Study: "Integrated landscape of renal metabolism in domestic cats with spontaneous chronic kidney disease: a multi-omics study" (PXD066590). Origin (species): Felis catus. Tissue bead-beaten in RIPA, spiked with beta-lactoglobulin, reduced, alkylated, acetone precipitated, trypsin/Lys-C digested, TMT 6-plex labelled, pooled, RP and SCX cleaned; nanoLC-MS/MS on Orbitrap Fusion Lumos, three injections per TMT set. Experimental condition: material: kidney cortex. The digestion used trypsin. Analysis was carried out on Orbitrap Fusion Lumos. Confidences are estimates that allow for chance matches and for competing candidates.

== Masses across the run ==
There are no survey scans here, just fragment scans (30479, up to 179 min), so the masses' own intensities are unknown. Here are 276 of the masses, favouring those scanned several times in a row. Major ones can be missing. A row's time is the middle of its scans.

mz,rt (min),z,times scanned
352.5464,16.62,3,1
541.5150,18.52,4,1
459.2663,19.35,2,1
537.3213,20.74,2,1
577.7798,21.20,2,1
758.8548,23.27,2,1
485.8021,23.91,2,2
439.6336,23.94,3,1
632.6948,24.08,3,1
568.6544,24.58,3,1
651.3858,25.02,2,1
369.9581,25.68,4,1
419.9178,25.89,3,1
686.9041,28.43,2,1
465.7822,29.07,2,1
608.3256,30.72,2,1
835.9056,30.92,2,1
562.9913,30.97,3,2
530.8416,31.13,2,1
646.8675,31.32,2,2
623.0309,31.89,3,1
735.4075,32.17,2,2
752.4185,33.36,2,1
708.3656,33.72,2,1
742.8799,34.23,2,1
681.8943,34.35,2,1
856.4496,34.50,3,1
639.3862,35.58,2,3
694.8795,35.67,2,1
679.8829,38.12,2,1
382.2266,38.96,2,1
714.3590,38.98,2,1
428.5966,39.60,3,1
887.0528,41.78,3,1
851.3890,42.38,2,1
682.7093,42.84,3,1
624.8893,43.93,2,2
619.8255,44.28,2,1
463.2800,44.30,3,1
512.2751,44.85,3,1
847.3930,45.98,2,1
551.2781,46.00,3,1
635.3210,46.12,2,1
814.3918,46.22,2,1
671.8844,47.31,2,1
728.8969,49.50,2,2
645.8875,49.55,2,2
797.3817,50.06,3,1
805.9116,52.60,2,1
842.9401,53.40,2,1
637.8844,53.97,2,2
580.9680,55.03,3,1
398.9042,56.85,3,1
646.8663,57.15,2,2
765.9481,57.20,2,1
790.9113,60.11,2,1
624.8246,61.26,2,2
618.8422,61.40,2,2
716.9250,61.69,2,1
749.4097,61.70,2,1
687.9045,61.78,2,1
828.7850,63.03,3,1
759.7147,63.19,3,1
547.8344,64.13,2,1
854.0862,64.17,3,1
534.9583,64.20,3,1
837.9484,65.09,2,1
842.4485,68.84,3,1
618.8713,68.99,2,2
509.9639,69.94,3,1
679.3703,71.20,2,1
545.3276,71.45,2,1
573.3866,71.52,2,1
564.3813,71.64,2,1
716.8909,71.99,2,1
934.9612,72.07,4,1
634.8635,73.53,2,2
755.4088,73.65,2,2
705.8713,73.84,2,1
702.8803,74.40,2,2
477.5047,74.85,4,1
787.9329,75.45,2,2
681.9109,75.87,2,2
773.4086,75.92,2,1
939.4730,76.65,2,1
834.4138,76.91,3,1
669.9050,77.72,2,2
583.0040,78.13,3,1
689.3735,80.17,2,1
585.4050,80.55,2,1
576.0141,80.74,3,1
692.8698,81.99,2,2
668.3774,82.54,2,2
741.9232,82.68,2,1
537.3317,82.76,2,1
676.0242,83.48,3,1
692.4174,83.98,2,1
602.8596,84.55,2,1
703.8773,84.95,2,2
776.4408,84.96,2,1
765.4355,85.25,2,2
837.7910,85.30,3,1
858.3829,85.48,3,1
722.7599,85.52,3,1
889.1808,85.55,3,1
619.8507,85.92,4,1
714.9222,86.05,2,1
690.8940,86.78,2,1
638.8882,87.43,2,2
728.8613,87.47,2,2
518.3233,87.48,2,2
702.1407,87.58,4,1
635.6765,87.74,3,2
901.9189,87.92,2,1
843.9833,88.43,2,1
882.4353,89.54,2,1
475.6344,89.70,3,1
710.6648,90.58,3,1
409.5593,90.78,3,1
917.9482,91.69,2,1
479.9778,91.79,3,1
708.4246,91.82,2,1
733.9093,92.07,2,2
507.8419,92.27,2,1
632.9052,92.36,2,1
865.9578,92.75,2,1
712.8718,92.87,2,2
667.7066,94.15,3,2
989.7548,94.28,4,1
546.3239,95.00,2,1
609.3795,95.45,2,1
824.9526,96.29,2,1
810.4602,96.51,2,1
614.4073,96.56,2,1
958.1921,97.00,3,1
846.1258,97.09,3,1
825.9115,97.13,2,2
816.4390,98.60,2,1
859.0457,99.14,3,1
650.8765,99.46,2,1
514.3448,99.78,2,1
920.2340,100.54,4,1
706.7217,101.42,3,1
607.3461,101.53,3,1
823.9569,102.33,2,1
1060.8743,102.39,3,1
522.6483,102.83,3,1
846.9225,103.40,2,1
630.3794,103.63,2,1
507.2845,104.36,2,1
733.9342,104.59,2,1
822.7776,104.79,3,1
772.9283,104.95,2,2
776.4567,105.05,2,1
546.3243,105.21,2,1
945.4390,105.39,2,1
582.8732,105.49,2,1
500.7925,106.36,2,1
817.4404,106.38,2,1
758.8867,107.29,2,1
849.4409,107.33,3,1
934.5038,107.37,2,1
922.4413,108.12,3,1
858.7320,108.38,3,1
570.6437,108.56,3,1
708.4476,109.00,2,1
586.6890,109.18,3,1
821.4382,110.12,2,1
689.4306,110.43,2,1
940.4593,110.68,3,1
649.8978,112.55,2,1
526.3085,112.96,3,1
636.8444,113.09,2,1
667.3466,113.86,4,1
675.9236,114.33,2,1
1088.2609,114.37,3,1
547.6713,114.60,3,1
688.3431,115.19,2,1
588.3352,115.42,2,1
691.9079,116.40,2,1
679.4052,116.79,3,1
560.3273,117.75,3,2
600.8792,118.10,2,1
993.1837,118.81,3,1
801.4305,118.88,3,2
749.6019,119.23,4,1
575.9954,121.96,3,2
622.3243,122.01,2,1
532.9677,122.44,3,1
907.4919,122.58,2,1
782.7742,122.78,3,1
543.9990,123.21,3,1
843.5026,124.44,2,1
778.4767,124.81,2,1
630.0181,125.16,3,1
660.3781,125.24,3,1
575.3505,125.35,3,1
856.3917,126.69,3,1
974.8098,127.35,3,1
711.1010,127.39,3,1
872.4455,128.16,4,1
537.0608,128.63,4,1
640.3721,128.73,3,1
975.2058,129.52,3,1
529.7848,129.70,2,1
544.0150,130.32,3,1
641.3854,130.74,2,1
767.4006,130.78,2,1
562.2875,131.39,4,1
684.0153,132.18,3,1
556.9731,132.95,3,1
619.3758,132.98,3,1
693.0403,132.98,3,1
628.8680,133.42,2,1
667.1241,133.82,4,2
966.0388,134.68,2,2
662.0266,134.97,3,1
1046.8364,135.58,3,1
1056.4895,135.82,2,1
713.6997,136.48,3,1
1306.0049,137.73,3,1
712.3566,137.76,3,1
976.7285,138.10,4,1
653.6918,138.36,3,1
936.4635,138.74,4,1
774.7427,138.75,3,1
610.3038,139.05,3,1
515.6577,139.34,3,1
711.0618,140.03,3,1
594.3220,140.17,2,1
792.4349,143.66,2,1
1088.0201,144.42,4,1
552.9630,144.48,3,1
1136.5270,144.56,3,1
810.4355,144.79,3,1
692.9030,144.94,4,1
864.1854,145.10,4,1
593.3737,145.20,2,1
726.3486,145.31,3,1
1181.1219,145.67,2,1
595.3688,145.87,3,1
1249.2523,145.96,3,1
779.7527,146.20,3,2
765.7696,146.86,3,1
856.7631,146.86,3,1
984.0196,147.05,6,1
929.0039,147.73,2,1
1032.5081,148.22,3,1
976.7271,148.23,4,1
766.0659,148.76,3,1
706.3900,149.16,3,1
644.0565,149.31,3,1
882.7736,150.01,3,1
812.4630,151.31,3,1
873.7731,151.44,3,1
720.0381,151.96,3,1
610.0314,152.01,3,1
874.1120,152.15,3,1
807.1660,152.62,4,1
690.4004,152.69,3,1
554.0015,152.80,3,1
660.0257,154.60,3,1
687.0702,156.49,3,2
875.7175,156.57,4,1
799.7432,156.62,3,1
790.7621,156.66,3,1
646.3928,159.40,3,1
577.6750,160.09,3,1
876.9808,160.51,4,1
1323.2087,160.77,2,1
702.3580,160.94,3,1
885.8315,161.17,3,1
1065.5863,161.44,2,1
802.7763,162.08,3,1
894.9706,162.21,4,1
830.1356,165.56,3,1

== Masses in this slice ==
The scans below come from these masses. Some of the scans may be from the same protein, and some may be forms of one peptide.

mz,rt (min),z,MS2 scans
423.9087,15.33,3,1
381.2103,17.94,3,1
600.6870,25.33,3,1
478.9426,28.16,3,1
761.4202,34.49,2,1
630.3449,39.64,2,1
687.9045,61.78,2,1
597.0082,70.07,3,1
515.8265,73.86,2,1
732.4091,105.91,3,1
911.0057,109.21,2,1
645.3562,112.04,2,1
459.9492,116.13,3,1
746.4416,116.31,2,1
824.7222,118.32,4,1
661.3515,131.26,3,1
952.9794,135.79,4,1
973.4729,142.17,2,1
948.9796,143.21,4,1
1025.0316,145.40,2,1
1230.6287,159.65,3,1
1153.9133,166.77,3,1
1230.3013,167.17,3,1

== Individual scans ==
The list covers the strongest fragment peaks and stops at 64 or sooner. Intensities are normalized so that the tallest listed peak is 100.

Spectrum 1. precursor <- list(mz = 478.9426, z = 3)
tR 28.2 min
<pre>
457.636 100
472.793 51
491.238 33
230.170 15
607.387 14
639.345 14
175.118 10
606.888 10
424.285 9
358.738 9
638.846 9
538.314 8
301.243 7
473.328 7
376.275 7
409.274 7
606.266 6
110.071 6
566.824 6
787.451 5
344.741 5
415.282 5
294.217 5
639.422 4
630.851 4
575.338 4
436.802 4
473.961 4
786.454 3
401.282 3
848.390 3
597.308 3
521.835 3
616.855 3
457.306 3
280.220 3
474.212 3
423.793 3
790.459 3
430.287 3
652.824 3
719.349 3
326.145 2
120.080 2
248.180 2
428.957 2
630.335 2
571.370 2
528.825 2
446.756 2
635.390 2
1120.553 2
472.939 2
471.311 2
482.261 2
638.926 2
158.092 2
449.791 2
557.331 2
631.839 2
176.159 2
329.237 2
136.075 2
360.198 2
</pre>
Best candidate: [+229.1629]-K[+229.1629]ELN[+0.9840]MGQR
Confidence: 0.99
Ion assignments:
y1: 175.12
y3: 360.20
y4: 491.24
y5: 606.27
y6: 719.35
y7: 848.39
b1²⁺: 294.22
b2²⁺: 358.74
b3²⁺: 415.28
b4²⁺: 472.79
b5²⁺: 538.31
b6²⁺: 566.82
b7²⁺: 630.85
y1-NH3: 158.09
y4-NH3: 474.21
precursor-H2O³⁺: 472.94
cleaved tag: 230.17

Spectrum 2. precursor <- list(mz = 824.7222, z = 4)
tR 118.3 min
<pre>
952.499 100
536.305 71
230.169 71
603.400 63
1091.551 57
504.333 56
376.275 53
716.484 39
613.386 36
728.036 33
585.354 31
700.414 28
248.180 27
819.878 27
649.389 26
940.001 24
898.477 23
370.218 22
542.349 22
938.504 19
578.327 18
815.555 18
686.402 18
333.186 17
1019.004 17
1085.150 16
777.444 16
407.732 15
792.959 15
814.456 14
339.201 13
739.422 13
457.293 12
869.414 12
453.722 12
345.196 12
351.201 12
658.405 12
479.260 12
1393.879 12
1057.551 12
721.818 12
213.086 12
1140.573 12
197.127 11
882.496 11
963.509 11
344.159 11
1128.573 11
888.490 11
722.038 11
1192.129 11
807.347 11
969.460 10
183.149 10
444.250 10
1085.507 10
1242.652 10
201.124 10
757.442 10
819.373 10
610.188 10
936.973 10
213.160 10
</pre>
Best candidate: [+229.1629]-AVAAASGGAGDAMETGK[+229.1629]PGPVQVVLVQK[+229.1629]
Confidence: 0.90
Ion assignments:
y1: 376.28
y2: 504.33
y3: 603.40
y4: 716.48
y5: 815.56
b4: 542.35
b5: 613.39
b6: 700.41
b7: 757.44
b8: 814.46
b11: 1057.55
b12: 1128.57
b17²⁺: 952.50
b7-H2O: 739.42
PGPV internal: 351.20
PGPVQ internal: 479.26
PGPVQV internal: 578.33
cleaved tag: 230.17

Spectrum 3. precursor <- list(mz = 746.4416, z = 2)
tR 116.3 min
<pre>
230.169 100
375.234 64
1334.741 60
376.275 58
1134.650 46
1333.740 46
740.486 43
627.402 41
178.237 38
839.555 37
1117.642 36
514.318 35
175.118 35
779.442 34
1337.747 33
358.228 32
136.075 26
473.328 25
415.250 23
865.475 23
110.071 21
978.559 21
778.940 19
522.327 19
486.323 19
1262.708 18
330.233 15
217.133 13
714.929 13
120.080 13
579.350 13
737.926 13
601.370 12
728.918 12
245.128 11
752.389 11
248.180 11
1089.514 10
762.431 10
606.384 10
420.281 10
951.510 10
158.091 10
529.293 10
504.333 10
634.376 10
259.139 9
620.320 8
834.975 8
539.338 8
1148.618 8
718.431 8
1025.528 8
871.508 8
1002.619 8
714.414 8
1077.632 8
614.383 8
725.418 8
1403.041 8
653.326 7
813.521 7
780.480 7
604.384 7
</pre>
Best candidate: [+229.1629]-QGVILVYDVTR
Confidence: 0.99
Ion assignments:
y1: 175.12
y3: 375.23
y5: 653.33
y6: 752.39
y7: 865.48
y8: 978.56
y9: 1077.63
y10: 1134.65
b1: 358.23
b2: 415.25
b3: 514.32
b4: 627.40
b5: 740.49
b6: 839.56
b7: 1002.62
b8: 1117.64
y1-NH3: 158.09
y2-NH3: 259.14
a1: 330.23
a3: 486.32
precursor-NH3²⁺: 737.93
Imm-Y: 136.08
cleaved tag: 230.17

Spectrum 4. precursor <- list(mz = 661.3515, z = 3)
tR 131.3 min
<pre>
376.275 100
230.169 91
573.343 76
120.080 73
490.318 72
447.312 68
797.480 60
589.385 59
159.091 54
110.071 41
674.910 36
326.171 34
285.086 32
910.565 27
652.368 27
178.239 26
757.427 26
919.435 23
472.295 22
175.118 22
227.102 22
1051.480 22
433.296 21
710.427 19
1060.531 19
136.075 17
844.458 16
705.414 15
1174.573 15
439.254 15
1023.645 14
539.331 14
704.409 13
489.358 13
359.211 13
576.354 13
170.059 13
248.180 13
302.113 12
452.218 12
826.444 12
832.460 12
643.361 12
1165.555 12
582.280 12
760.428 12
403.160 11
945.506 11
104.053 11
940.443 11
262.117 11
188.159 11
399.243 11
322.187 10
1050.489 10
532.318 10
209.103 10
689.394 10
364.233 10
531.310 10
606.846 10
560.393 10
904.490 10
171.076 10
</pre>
Best candidate: WDTC[+57.0215]APEVILHAVGGK[+229.1629]
Confidence: 0.99
Ion assignments:
y1: 376.28
y2: 433.30
y3: 490.32
y4: 589.39
y6: 797.48
y6²⁺: 399.24
y7: 910.57
y8: 1023.65
y11²⁺: 674.91
y12²⁺: 710.43
b2: 302.11
b3: 403.16
y14-NH3²⁺: 832.46
LHA internal: 322.19
PEV internal: 326.17
ILH internal: 364.23
PEVI internal: 439.25
PEVILH internal: 689.39
Imm-H: 110.07
Imm-W: 159.09
cleaved tag: 230.17

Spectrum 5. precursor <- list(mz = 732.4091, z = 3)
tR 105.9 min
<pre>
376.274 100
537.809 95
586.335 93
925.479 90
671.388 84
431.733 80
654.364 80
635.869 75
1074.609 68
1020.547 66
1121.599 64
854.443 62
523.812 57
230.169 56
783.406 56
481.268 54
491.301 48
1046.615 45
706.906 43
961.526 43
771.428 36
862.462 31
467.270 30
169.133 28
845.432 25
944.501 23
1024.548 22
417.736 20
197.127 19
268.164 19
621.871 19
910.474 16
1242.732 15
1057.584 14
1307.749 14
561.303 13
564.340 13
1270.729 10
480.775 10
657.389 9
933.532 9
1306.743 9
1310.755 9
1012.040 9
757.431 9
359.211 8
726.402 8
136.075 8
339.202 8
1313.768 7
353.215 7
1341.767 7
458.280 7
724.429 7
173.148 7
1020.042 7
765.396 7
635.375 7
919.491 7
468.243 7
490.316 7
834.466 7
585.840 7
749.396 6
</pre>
Best candidate: [+229.1629]-FAREEVIPVAAEYDK[+229.1629]
Confidence: 0.99
Ion assignments:
y1: 376.27
y2: 491.30
y3: 654.36
y4: 783.41
y5: 854.44
y6: 925.48
y7: 1024.55
y8: 1121.60
y8²⁺: 561.30
b5: 862.46
b5²⁺: 431.73
b6: 961.53
b6²⁺: 481.27
b7: 1074.61
b7²⁺: 537.81
b8²⁺: 586.34
b9: 1270.73
b9²⁺: 635.87
b10: 1341.77
b10²⁺: 671.39
b11²⁺: 706.91
b12²⁺: 771.43
b14²⁺: 910.47
y4-H2O: 765.40
b5-NH3: 845.43
b6-NH3: 944.50
b7-NH3: 1057.58
a5: 834.47
a6: 933.53
a7: 1046.62
a9: 1242.73
a10: 1313.77
precursor-H2O³⁺: 726.40
PV-CO internal: 169.13
PV internal: 197.13
PVA internal: 268.16
PVAA internal: 339.20
PVAAE internal: 468.24
Imm-Y: 136.08
cleaved tag: 230.17

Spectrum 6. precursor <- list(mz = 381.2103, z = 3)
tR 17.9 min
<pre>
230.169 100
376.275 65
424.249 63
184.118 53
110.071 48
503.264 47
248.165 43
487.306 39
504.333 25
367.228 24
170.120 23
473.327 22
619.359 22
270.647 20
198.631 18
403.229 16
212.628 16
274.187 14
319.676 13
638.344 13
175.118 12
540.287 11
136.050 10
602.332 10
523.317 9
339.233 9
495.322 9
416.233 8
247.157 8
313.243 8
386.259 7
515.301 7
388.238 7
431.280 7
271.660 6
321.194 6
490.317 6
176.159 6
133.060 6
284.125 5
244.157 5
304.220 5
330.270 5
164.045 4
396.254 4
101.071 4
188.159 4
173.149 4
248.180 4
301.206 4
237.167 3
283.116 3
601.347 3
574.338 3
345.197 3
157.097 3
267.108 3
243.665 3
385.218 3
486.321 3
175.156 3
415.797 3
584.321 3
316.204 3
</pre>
Best candidate: [+229.1629]-ASDVHEVR
Confidence: 0.99
Ion assignments:
y1: 175.12
y2: 274.19
y3: 403.23
y4: 540.29
y4²⁺: 270.65
b1: 301.21
b2: 388.24
b3: 503.26
b4: 602.33
y3-H2O: 385.22
b4-H2O: 584.32
a4: 574.34
Imm-H: 110.07
cleaved tag: 230.17

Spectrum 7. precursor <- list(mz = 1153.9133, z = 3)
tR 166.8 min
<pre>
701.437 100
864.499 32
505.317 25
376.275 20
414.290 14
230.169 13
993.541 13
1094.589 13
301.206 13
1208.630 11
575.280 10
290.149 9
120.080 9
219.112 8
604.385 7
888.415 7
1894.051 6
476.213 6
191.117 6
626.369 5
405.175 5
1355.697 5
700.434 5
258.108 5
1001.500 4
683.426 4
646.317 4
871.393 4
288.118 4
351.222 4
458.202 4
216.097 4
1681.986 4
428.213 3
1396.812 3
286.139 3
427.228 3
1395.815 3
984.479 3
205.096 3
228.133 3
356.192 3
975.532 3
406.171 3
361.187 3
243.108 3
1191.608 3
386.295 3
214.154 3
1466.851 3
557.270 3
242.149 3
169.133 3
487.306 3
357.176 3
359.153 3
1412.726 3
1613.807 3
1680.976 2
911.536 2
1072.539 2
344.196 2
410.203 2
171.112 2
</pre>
Best candidate: AFAADVANQLATDAVQIFGGSGFNTEYPVEK[+229.1629]
Confidence: 0.99
Ion assignments:
y1: 376.28
y2: 505.32
y3: 604.39
y4: 701.44
y4²⁺: 351.22
y5: 864.50
y6: 993.54
y7: 1094.59
y8: 1208.63
y9: 1355.70
y10: 1412.73
y13: 1613.81
b2: 219.11
b3: 290.15
b4: 361.19
b5: 476.21
b6: 575.28
b7: 646.32
b9: 888.42
b10: 1001.50
b11: 1072.54
y2-H2O: 487.31
y4-H2O: 683.43
y6-H2O: 975.53
y8-NH3: 1191.61
b5-H2O: 458.20
b6-H2O: 557.27
b9-NH3: 871.39
b10-NH3: 984.48
a2: 191.12
VA internal: 171.11
FG internal: 205.10
QL-CO internal: 214.15
NT internal: 216.10
VQ internal: 228.13
QL internal: 242.15
NQ internal: 243.11
AAD internal: 258.11
ADV internal: 286.14
ATD internal: 288.12
NQL internal: 356.19
AADV internal: 357.18
ATDA internal: 359.15
FAAD internal: 405.18
SGFN internal: 406.17
ANQL internal: 427.23
Imm-F: 120.08
cleaved tag: 230.17

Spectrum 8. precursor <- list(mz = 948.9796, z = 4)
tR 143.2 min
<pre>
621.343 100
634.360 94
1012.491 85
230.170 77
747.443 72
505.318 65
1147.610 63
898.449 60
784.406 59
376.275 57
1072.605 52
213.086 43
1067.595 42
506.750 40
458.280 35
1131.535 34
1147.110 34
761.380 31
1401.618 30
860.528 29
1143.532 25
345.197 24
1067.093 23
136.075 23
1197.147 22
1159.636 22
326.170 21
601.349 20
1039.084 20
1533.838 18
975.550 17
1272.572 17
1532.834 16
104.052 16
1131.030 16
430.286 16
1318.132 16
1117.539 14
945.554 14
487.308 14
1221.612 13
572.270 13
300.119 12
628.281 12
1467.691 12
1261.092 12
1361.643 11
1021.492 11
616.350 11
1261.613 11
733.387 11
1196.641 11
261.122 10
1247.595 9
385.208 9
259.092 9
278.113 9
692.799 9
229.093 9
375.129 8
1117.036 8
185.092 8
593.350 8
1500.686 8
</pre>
Best candidate: [+229.1629]-DIYYNNMEEVC[+57.0215]GGEK[+229.1629]PYLSPDILEEK[+229.1629]
Confidence: 0.99
Ion assignments:
y1: 376.28
y2: 505.32
y3: 634.36
y4: 747.44
y5: 860.53
y6: 975.55
y7: 1072.61
y8: 1159.64
y11: 1532.83
y12²⁺: 945.55
y15²⁺: 1067.09
y16²⁺: 1147.11
y17²⁺: 1196.64
b1: 345.20
b2: 458.28
b3: 621.34
b4: 784.41
b5: 898.45
b6: 1012.49
b7: 1143.53
b8: 1272.57
b9: 1401.62
b10: 1500.69
b15²⁺: 1131.03
b17²⁺: 1261.09
y2-H2O: 487.31
y3-H2O: 616.35
a2: 430.29
a3: 593.35
SP internal: 185.09
PD internal: 213.09
NN internal: 229.09
EE internal: 259.09
PY internal: 261.12
YN internal: 278.11
SPD internal: 300.12
PDI internal: 326.17
NME internal: 375.13
GGEK[+229.1629] internal: 601.35
Imm-M: 104.05
Imm-Y: 136.08
cleaved tag: 230.17
y15²⁺ isotope: 1067.60
b15²⁺ isotope: 1131.54
y16²⁺ isotope: 1147.61
y17²⁺ isotope: 1197.15
y11 isotope: 1533.84

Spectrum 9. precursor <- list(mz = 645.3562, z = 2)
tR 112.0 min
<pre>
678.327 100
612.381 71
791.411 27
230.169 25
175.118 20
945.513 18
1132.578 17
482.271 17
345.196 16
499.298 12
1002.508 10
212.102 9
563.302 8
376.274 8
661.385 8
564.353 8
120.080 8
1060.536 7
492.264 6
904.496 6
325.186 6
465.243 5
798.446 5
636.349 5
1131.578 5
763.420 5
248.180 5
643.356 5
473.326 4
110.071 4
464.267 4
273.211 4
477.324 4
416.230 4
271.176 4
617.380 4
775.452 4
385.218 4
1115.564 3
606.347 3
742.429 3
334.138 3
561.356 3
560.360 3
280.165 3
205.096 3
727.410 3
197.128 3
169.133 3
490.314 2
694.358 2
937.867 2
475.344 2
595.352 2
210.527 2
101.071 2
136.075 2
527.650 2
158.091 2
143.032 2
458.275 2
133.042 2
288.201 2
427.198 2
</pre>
Best candidate: [+229.1629]-DFADIPNLR
Confidence: 0.99
Ion assignments:
y1: 175.12
y2: 288.20
y4: 499.30
y5: 612.38
y6: 727.41
y7: 798.45
y8: 945.51
b1: 345.20
b2: 492.26
b3: 563.30
b4: 678.33
b5: 791.41
b7: 1002.51
y1-NH3: 158.09
y2-NH3: 271.18
y3-NH3: 385.22
y4-NH3: 482.27
y5-NH3: 595.35
a2: 464.27
a5: 763.42
precursor-H2O²⁺: 636.35
PN internal: 212.10
IPN internal: 325.19
FAD internal: 334.14
Imm-F: 120.08
cleaved tag: 230.17

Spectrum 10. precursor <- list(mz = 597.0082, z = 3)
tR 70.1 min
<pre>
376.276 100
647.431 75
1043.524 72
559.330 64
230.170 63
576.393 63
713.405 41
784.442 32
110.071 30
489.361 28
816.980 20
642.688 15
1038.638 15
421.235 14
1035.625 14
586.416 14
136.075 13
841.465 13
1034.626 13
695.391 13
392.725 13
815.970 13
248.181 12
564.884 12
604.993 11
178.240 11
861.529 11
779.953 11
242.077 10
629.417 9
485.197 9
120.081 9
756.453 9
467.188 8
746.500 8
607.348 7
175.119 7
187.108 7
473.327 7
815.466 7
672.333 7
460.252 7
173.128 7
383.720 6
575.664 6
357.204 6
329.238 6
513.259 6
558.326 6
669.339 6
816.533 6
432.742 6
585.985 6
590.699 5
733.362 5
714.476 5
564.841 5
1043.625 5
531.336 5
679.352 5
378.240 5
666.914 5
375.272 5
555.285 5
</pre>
Best candidate: [+229.1629]-VTEPGAGSDVASIK[+229.1629]
Confidence: 0.99
Ion assignments:
y1: 376.28
y2: 489.36
y3: 576.39
y4: 647.43
y5: 746.50
y6: 861.53
b1: 329.24
b3: 559.33
b5: 713.41
b6: 784.44
b7: 841.47
b9: 1043.52
y4-H2O: 629.42
b5-H2O: 695.39
a3: 531.34
PGAGSD internal: 485.20
cleaved tag: 230.17

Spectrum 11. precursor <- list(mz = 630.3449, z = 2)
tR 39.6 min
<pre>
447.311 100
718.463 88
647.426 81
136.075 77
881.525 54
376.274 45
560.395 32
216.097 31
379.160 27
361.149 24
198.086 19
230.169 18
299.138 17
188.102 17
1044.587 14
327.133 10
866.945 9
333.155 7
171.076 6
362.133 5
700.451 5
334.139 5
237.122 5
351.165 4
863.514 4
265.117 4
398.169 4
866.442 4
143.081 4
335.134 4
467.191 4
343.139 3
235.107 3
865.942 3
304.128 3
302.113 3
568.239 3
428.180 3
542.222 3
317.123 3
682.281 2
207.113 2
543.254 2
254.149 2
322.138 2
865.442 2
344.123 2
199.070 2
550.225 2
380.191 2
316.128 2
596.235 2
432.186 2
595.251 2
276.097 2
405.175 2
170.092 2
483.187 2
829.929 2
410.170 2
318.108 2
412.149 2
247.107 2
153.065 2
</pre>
Best candidate: NTYYASIAK[+229.1629]
Confidence: 0.99
Ion assignments:
y1: 376.27
y2: 447.31
y3: 560.40
y4: 647.43
y5: 718.46
y6: 881.53
y7: 1044.59
b2: 216.10
b3: 379.16
b4: 542.22
y5-H2O: 700.45
y6-H2O: 863.51
b2-H2O: 198.09
b2-NH3: 199.07
b3-H2O: 361.15
b3-NH3: 362.13
b5-H2O: 595.25
b5-NH3: 596.24
b6-H2O: 682.28
a2: 188.10
a3: 351.17
YA-CO internal: 207.11
YA internal: 235.11
TY-CO internal: 237.12
TY-H2O internal: 247.11
TY internal: 265.12
YY-CO internal: 299.14
YAS-H2O internal: 304.13
YAS internal: 322.14
YY internal: 327.13
YYA internal: 398.17
TYY-H2O internal: 410.17
TYY internal: 428.18
Imm-Y: 136.08
cleaved tag: 230.17

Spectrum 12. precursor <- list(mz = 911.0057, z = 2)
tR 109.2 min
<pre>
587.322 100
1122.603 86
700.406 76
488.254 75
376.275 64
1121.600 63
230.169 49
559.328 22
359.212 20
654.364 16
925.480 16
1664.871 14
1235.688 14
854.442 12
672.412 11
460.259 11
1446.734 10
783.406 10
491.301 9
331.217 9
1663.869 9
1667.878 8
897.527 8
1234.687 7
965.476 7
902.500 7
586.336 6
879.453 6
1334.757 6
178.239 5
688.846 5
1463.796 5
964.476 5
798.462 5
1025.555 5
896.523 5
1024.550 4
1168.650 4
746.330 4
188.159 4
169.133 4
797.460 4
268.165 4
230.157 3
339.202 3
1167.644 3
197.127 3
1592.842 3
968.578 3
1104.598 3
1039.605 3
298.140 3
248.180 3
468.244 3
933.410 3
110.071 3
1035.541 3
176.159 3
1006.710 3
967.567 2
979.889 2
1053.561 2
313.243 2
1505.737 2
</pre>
Relative to scan 5, the neutral mass is about 374.21 Da lighter. Recurring here: scan 5's y1, y2, y3, y4, y5, y6, y7 and y8. Shifted by that mass: scan 5's b5 to 488.25 (b2 here), b6 to 587.32 (b3 here), b7 to 700.41 (b4 here), b9 to 896.52 (b6 here), b10 to 967.57 (b7 here).
Best candidate: [+229.1629]-EEVIPVAAEYDK[+229.1629]
Confidence: 0.99
Ion assignments:
y1: 376.28
y2: 491.30
y3: 654.36
y4: 783.41
y5: 854.44
y6: 925.48
y7: 1024.55
y8: 1121.60
y9: 1234.69
b1: 359.21
b2: 488.25
b3: 587.32
b4: 700.41
b5: 797.46
b6: 896.52
b7: 967.57
b9: 1167.64
a1: 331.22
a2: 460.26
a3: 559.33
a4: 672.41
PV-CO internal: 169.13
PV internal: 197.13
PVA internal: 268.17
PVAA internal: 339.20
PVAAE internal: 468.24
cleaved tag: 230.17
y7 isotope: 1025.56
y8 isotope: 1122.60
b9 isotope: 1168.65

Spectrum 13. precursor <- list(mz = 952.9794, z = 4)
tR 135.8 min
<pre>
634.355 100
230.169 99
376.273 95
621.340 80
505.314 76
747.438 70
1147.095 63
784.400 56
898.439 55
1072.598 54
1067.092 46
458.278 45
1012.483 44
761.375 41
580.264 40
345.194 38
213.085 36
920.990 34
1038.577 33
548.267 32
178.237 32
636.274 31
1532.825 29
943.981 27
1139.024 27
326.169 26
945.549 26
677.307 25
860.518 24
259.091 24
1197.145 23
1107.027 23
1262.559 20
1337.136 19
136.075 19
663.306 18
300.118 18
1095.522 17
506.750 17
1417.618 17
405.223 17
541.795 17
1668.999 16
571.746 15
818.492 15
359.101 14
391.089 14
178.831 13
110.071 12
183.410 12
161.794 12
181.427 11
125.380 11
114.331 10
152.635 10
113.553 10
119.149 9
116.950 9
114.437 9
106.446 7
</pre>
Compared with scan 8, this peptide measures about 16.00 Da heavier. Recurring here: that scan's y3, y4, y5, y7, y11, y12²⁺, y15²⁺ and y16²⁺. Moved by the same mass, divided by the ion's charge: that scan's b15²⁺ to 1139.02.
Best candidate: [+229.1629]-DIYYNNM[+15.9949]EEVC[+57.0215]GGEK[+229.1629]PYLSPDILEEK[+229.1629]
Confidence: 0.99
Ion assignments:
y1: 376.27
y2: 505.31
y3: 634.36
y4: 747.44
y5: 860.52
y7: 1072.60
y11: 1532.83
y12²⁺: 945.55
y14²⁺: 1038.58
y15²⁺: 1067.09
y16²⁺: 1147.10
b1: 345.19
b2: 458.28
b3: 621.34
b4: 784.40
b5: 898.44
b6: 1012.48
b15²⁺: 1139.02
b7-CH4SO: 1095.52
PD internal: 213.09
EE internal: 259.09
SPD internal: 300.12
PDI internal: 326.17
Imm-Y: 136.08
cleaved tag: 230.17

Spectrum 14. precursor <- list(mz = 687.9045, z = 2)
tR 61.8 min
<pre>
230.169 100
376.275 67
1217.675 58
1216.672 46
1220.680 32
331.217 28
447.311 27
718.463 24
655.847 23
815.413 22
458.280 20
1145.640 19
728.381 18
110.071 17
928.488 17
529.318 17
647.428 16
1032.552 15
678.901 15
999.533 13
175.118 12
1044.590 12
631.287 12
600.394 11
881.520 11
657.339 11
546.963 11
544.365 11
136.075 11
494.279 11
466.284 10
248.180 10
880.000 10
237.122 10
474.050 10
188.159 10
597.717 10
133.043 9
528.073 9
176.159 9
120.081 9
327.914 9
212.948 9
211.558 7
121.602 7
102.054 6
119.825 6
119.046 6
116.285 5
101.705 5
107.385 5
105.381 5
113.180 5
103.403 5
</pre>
Relative to scan 11, the neutral mass is about 115.12 Da heavier. Shared peaks include scan 11's y1, y2, y4, y5, y6 and y7. Shifted by that mass: scan 11's b2 to 331.22 (b1 here), b3 to 494.28 (b2 here), b4 to 657.34 (b3 here).
Best candidate: [+229.1629]-TYYASIAK[+229.1629]
Confidence: 0.99
Ion assignments:
y1: 376.28
y2: 447.31
y4: 647.43
y5: 718.46
y6: 881.52
y7: 1044.59
b1: 331.22
b2: 494.28
b3: 657.34
b4: 728.38
b5: 815.41
b6: 928.49
b7: 999.53
a2: 466.28
precursor-H2O²⁺: 678.90
Imm-Y: 136.08
cleaved tag: 230.17

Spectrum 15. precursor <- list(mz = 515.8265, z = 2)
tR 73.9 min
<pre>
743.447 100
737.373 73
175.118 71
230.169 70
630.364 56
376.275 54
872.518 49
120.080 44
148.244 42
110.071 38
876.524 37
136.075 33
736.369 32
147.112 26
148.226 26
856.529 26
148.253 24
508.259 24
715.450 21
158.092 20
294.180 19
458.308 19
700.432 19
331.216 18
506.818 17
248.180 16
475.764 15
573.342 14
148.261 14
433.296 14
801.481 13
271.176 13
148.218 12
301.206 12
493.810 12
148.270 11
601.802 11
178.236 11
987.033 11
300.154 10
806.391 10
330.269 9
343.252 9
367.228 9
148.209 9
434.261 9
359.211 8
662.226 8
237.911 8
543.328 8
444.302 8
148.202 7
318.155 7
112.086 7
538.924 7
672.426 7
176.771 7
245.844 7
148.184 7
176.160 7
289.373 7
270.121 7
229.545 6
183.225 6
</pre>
Best candidate: unassigned

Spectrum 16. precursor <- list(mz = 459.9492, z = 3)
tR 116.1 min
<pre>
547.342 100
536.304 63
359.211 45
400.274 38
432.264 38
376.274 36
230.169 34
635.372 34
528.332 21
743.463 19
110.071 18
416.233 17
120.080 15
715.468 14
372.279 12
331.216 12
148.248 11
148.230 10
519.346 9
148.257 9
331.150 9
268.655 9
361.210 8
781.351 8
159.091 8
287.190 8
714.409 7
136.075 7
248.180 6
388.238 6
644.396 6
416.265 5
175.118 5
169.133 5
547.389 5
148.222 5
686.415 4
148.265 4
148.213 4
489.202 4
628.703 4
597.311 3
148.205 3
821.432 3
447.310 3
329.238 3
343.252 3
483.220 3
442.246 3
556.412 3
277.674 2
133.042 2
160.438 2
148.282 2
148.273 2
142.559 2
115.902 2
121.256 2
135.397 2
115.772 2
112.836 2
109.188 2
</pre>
Best candidate: [+229.1629]-GIFPVVC[+57.0215]K[+229.1629]
Confidence: 0.99
Ion assignments:
y1: 376.27
y2: 536.30
y2²⁺: 268.66
y3: 635.37
b1: 287.19
b2: 400.27
b3: 547.34
b4: 644.40
b5: 743.46
y4-NH3²⁺: 359.21
a2: 372.28
a3: 519.35
a5: 715.47
Imm-F: 120.08
Imm-C(cam): 133.04
cleaved tag: 230.17

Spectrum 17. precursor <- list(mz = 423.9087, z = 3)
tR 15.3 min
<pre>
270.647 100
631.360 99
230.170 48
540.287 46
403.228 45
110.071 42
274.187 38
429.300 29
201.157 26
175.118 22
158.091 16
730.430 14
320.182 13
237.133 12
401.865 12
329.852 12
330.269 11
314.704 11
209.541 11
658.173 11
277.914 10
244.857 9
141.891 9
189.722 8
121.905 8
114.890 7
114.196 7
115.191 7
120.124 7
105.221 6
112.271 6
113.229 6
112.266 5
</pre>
Relative to scan 6, this peptide measures about 128.10 Da heavier. Recurring here: that scan's y1, y2, y3, y4 and y4²⁺. Shifted by that mass: scan 6's b1 to 429.30 (b2 here), b3 to 631.36 (b4 here), b4 to 730.43 (b5 here).
Best candidate: K[+229.1629]ASDVHEVR
Confidence: 0.85
Could also be: [+229.1629]-KASDVHEVR (0.10)
Ion assignments for the leading candidate:
y1: 175.12
y2: 274.19
y3: 403.23
y4: 540.29
y4²⁺: 270.65
y5²⁺: 320.18
b2: 429.30
b4: 631.36
b5: 730.43
y1-NH3: 158.09
a1: 330.27
VH internal: 237.13
Imm-H: 110.07
cleaved tag: 230.17

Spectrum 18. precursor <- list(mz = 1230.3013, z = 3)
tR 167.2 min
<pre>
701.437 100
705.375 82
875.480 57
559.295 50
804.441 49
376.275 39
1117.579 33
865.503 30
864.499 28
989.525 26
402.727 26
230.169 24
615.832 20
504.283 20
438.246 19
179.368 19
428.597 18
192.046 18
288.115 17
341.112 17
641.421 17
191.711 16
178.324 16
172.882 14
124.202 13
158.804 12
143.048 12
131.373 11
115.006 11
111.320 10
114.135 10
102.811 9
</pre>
Against scan 7, the neutral mass is about 229.16 Da heavier. Shared peaks include scan 7's y1, y4 and y5. Moved by the same mass: scan 7's b5 to 705.38, b6 to 804.44, b7 to 875.48, b9 to 1117.58.
Best candidate: [+229.1629]-AFAADVANQLATDAVQIFGGSGFNTEYPVEK[+229.1629]
Confidence: 0.90
Ion assignments:
y1: 376.28
y4: 701.44
y5: 864.50
b5: 705.38
b6: 804.44
b7: 875.48
b8: 989.53
b9: 1117.58
cleaved tag: 230.17
y5 isotope: 865.50

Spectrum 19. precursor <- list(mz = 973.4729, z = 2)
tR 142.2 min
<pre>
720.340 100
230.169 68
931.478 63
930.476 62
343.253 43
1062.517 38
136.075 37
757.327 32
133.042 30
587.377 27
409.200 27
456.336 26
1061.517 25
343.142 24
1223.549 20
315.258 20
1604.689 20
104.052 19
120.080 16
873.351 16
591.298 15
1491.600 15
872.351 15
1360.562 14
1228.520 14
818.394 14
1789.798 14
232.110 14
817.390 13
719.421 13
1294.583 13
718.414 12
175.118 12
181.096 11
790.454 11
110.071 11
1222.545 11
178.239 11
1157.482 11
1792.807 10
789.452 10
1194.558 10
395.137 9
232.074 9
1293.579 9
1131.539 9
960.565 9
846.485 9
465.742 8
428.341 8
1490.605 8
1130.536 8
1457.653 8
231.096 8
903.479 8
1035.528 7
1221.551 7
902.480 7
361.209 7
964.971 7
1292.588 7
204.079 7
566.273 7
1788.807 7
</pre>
Best candidate: [+229.1629]-LLMMAGIDDC[+57.0215]YTSAR
Confidence: 0.99
Ion assignments:
y1: 175.12
y6: 757.33
y7: 872.35
y10: 1157.48
y11: 1228.52
y13: 1490.61
b1: 343.25
b2: 456.34
b3: 587.38
b4: 718.41
b5: 789.45
a1: 315.26
a2: 428.34
Imm-M: 104.05
Imm-C(cam): 133.04
Imm-Y: 136.08
cleaved tag: 230.17
y7 isotope: 873.35

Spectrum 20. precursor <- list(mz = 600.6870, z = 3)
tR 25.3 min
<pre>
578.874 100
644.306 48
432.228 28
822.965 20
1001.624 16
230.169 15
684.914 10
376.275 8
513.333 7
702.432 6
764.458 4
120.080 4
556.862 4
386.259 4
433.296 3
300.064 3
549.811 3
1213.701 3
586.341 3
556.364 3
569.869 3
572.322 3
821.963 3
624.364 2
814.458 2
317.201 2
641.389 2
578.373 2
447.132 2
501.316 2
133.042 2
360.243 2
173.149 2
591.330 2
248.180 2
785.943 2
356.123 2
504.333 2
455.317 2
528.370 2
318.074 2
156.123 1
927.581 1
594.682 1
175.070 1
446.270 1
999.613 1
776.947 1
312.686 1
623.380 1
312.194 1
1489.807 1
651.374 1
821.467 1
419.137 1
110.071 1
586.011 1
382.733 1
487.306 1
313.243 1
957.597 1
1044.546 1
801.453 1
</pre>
Best candidate: [+229.1629]-SDPDPK[+229.1629]TPAGK[+229.1629]
Confidence: 0.99
Ion assignments:
y1: 376.28
y2: 433.30
y3: 504.33
y5: 702.43
y7²⁺: 578.87
y9²⁺: 684.91
b1: 317.20
b2: 432.23
b4: 644.31
b6²⁺: 549.81
y3-NH3: 487.31
y7-H2O²⁺: 569.87
b7-H2O²⁺: 591.33
precursor-H2O³⁺: 594.68
PK[+229.1629] internal: 455.32
PK[+229.1629]T internal: 556.36
cleaved tag: 230.17

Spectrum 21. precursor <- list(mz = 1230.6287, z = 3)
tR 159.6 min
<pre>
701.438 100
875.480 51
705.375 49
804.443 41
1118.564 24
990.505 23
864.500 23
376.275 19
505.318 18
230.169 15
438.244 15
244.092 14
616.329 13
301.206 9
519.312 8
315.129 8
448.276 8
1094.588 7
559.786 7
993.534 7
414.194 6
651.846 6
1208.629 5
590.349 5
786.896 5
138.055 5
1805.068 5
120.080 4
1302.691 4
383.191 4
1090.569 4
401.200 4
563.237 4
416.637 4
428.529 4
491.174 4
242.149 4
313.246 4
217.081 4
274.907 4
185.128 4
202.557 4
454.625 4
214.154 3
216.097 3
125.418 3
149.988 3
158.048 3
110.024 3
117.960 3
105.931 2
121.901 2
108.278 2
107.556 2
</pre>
Relative to scan 18, this peptide measures about 0.98 Da heavier. Recurring here: scan 18's b5, b6, b7, y1, y4 and y5. Shifted by that mass: scan 18's b8 to 990.51, b9 to 1118.56.
Best candidate: [+229.1629]-AFAADVAN[+0.9840]QLATDAVQIFGGSGFNTEYPVEK[+229.1629]
Confidence: 0.99
Ion assignments:
y1: 376.28
y2: 505.32
y4: 701.44
y5: 864.50
y6: 993.53
y7: 1094.59
y8: 1208.63
b1: 301.21
b2: 448.28
b3: 519.31
b4: 590.35
b5: 705.38
b6: 804.44
b7: 875.48
b8: 990.51
b9: 1118.56
b11: 1302.69
a9: 1090.57
LA internal: 185.13
QL-CO internal: 214.15
NT internal: 216.10
TD internal: 217.08
QL internal: 242.15
N[+0.9840]Q internal: 244.09
AN[+0.9840]Q internal: 315.13
LATD internal: 401.20
VAN[+0.9840]Q internal: 414.19
Imm-F: 120.08
cleaved tag: 230.17

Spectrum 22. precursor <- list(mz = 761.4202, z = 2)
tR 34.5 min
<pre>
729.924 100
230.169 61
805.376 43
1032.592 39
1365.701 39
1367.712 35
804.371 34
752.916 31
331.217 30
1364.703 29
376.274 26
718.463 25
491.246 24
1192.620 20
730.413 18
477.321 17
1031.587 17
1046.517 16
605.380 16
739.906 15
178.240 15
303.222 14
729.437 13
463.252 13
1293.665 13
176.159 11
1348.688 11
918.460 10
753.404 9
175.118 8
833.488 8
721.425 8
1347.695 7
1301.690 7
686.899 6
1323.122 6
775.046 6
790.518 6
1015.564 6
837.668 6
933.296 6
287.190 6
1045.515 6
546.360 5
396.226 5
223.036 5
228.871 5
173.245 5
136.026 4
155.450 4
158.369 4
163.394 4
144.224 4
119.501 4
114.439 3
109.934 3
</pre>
Best candidate: [+229.1629]-TC[+57.0215]PTDLQTK[+229.1629]
Confidence: 0.99
Ion assignments:
y1: 376.27
y2: 477.32
y3: 605.38
y4: 718.46
y5: 833.49
y7: 1031.59
b1: 331.22
b2: 491.25
b5: 804.37
b7: 1045.52
a1: 303.22
a2: 463.25
cleaved tag: 230.17

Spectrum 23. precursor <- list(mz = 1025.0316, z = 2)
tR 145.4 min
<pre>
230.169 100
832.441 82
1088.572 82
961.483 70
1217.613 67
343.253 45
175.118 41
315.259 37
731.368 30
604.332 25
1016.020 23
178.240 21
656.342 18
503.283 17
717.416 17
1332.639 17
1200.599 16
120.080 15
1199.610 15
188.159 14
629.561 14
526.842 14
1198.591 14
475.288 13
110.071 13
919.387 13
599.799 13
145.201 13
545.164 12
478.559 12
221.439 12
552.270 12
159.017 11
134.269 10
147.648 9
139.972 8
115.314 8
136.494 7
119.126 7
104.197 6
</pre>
Best candidate: [+229.1629]-LC[+57.0215]TLDEPASLATMIER
Confidence: 0.90
Ion assignments:
y1: 175.12
y10: 1088.57
y11: 1217.61
y12: 1332.64
b1: 343.25
b2: 503.28
b3: 604.33
b4: 717.42
b5: 832.44
b6: 961.48
y11-H2O: 1199.61
y11-NH3: 1200.60
b9-H2O: 1198.59
a1: 315.26
a2: 475.29
precursor-H2O²⁺: 1016.02
cleaved tag: 230.17

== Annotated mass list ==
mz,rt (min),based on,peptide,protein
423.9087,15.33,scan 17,K[+229.1629]ASDVHEVR (site uncertain),PKM
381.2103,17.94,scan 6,[+229.1629]-ASDVHEVR,PKM
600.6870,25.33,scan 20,[+229.1629]-SDPDPK[+229.1629]TPAGK[+229.1629],ALDH1A3
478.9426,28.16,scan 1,[+229.1629]-K[+229.1629]ELN[+0.9840]MGQR,ALDH1A3
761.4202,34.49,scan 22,[+229.1629]-TC[+57.0215]PTDLQTK[+229.1629],BPNT1
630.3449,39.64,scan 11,NTYYASIAK[+229.1629],ALDH1A3
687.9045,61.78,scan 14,[+229.1629]-TYYASIAK[+229.1629],ALDH1A3
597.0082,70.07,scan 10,[+229.1629]-VTEPGAGSDVASIK[+229.1629],ALDH1A3
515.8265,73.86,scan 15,not assigned,-
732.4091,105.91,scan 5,[+229.1629]-FAREEVIPVAAEYDK[+229.1629],ALDH1A3
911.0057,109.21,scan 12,[+229.1629]-EEVIPVAAEYDK[+229.1629],ALDH1A3
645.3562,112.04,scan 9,[+229.1629]-DFADIPNLR,OGN
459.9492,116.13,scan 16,[+229.1629]-GIFPVVC[+57.0215]K[+229.1629],PKM
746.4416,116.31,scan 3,[+229.1629]-QGVILVYDVTR,RAB18
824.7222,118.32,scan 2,[+229.1629]-AVAAASGGAGDAMETGK[+229.1629]PGPVQVVLVQK[+229.1629],ATL3
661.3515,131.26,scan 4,WDTC[+57.0215]APEVILHAVGGK[+229.1629],BPNT1
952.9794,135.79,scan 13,[+229.1629]-DIYYNNM[+15.9949]EEVC[+57.0215]GGEK[+229.1629]PYLSPDILEEK[+229.1629],ATL3
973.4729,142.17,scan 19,[+229.1629]-LLMMAGIDDC[+57.0215]YTSAR,RPS2
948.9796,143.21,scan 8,[+229.1629]-DIYYNNMEEVC[+57.0215]GGEK[+229.1629]PYLSPDILEEK[+229.1629],ATL3
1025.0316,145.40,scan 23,[+229.1629]-LC[+57.0215]TLDEPASLATMIER,NIF3L1
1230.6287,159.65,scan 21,[+229.1629]-AFAADVAN[+0.9840]QLATDAVQIFGGSGFNTEYPVEK[+229.1629],ALDH1A3
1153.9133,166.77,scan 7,AFAADVANQLATDAVQIFGGSGFNTEYPVEK[+229.1629],ALDH1A3
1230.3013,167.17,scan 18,[+229.1629]-AFAADVANQLATDAVQIFGGSGFNTEYPVEK[+229.1629],ALDH1A3

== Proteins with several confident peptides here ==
- Scans 1, 5, 7, 10, 11, 12, 14, 18, 20 and 21: 8 peptides of Medium-chain specific acyl-CoA dehydrogenase, mitochondrial (ALDH1A3, A0ABI7Y1A1). These scans cover residues 115-129, 220-233, 267-277, 296-303 and 410-449 of its 481 residues.
- Scans 2, 8 and 13: 2 peptides of GB1/RHD3-type G domain-containing protein (ATL3, A0ABI8AGG4). These scans cover residues 7-34 and 361-386 of its 518 residues.
- Scans 4 and 22: 2 peptides of 3'(2'),5'-bisphosphate nucleotidase 1 (BPNT1, A0ABI7W311). These scans cover residues 41-49 and 246-261 of its 308 residues.
- Scans 6, 16 and 17: 3 peptides of Pyruvate kinase PKM (PKM, P11979). These scans cover residues 247-255 and 468-475 of its 531 residues.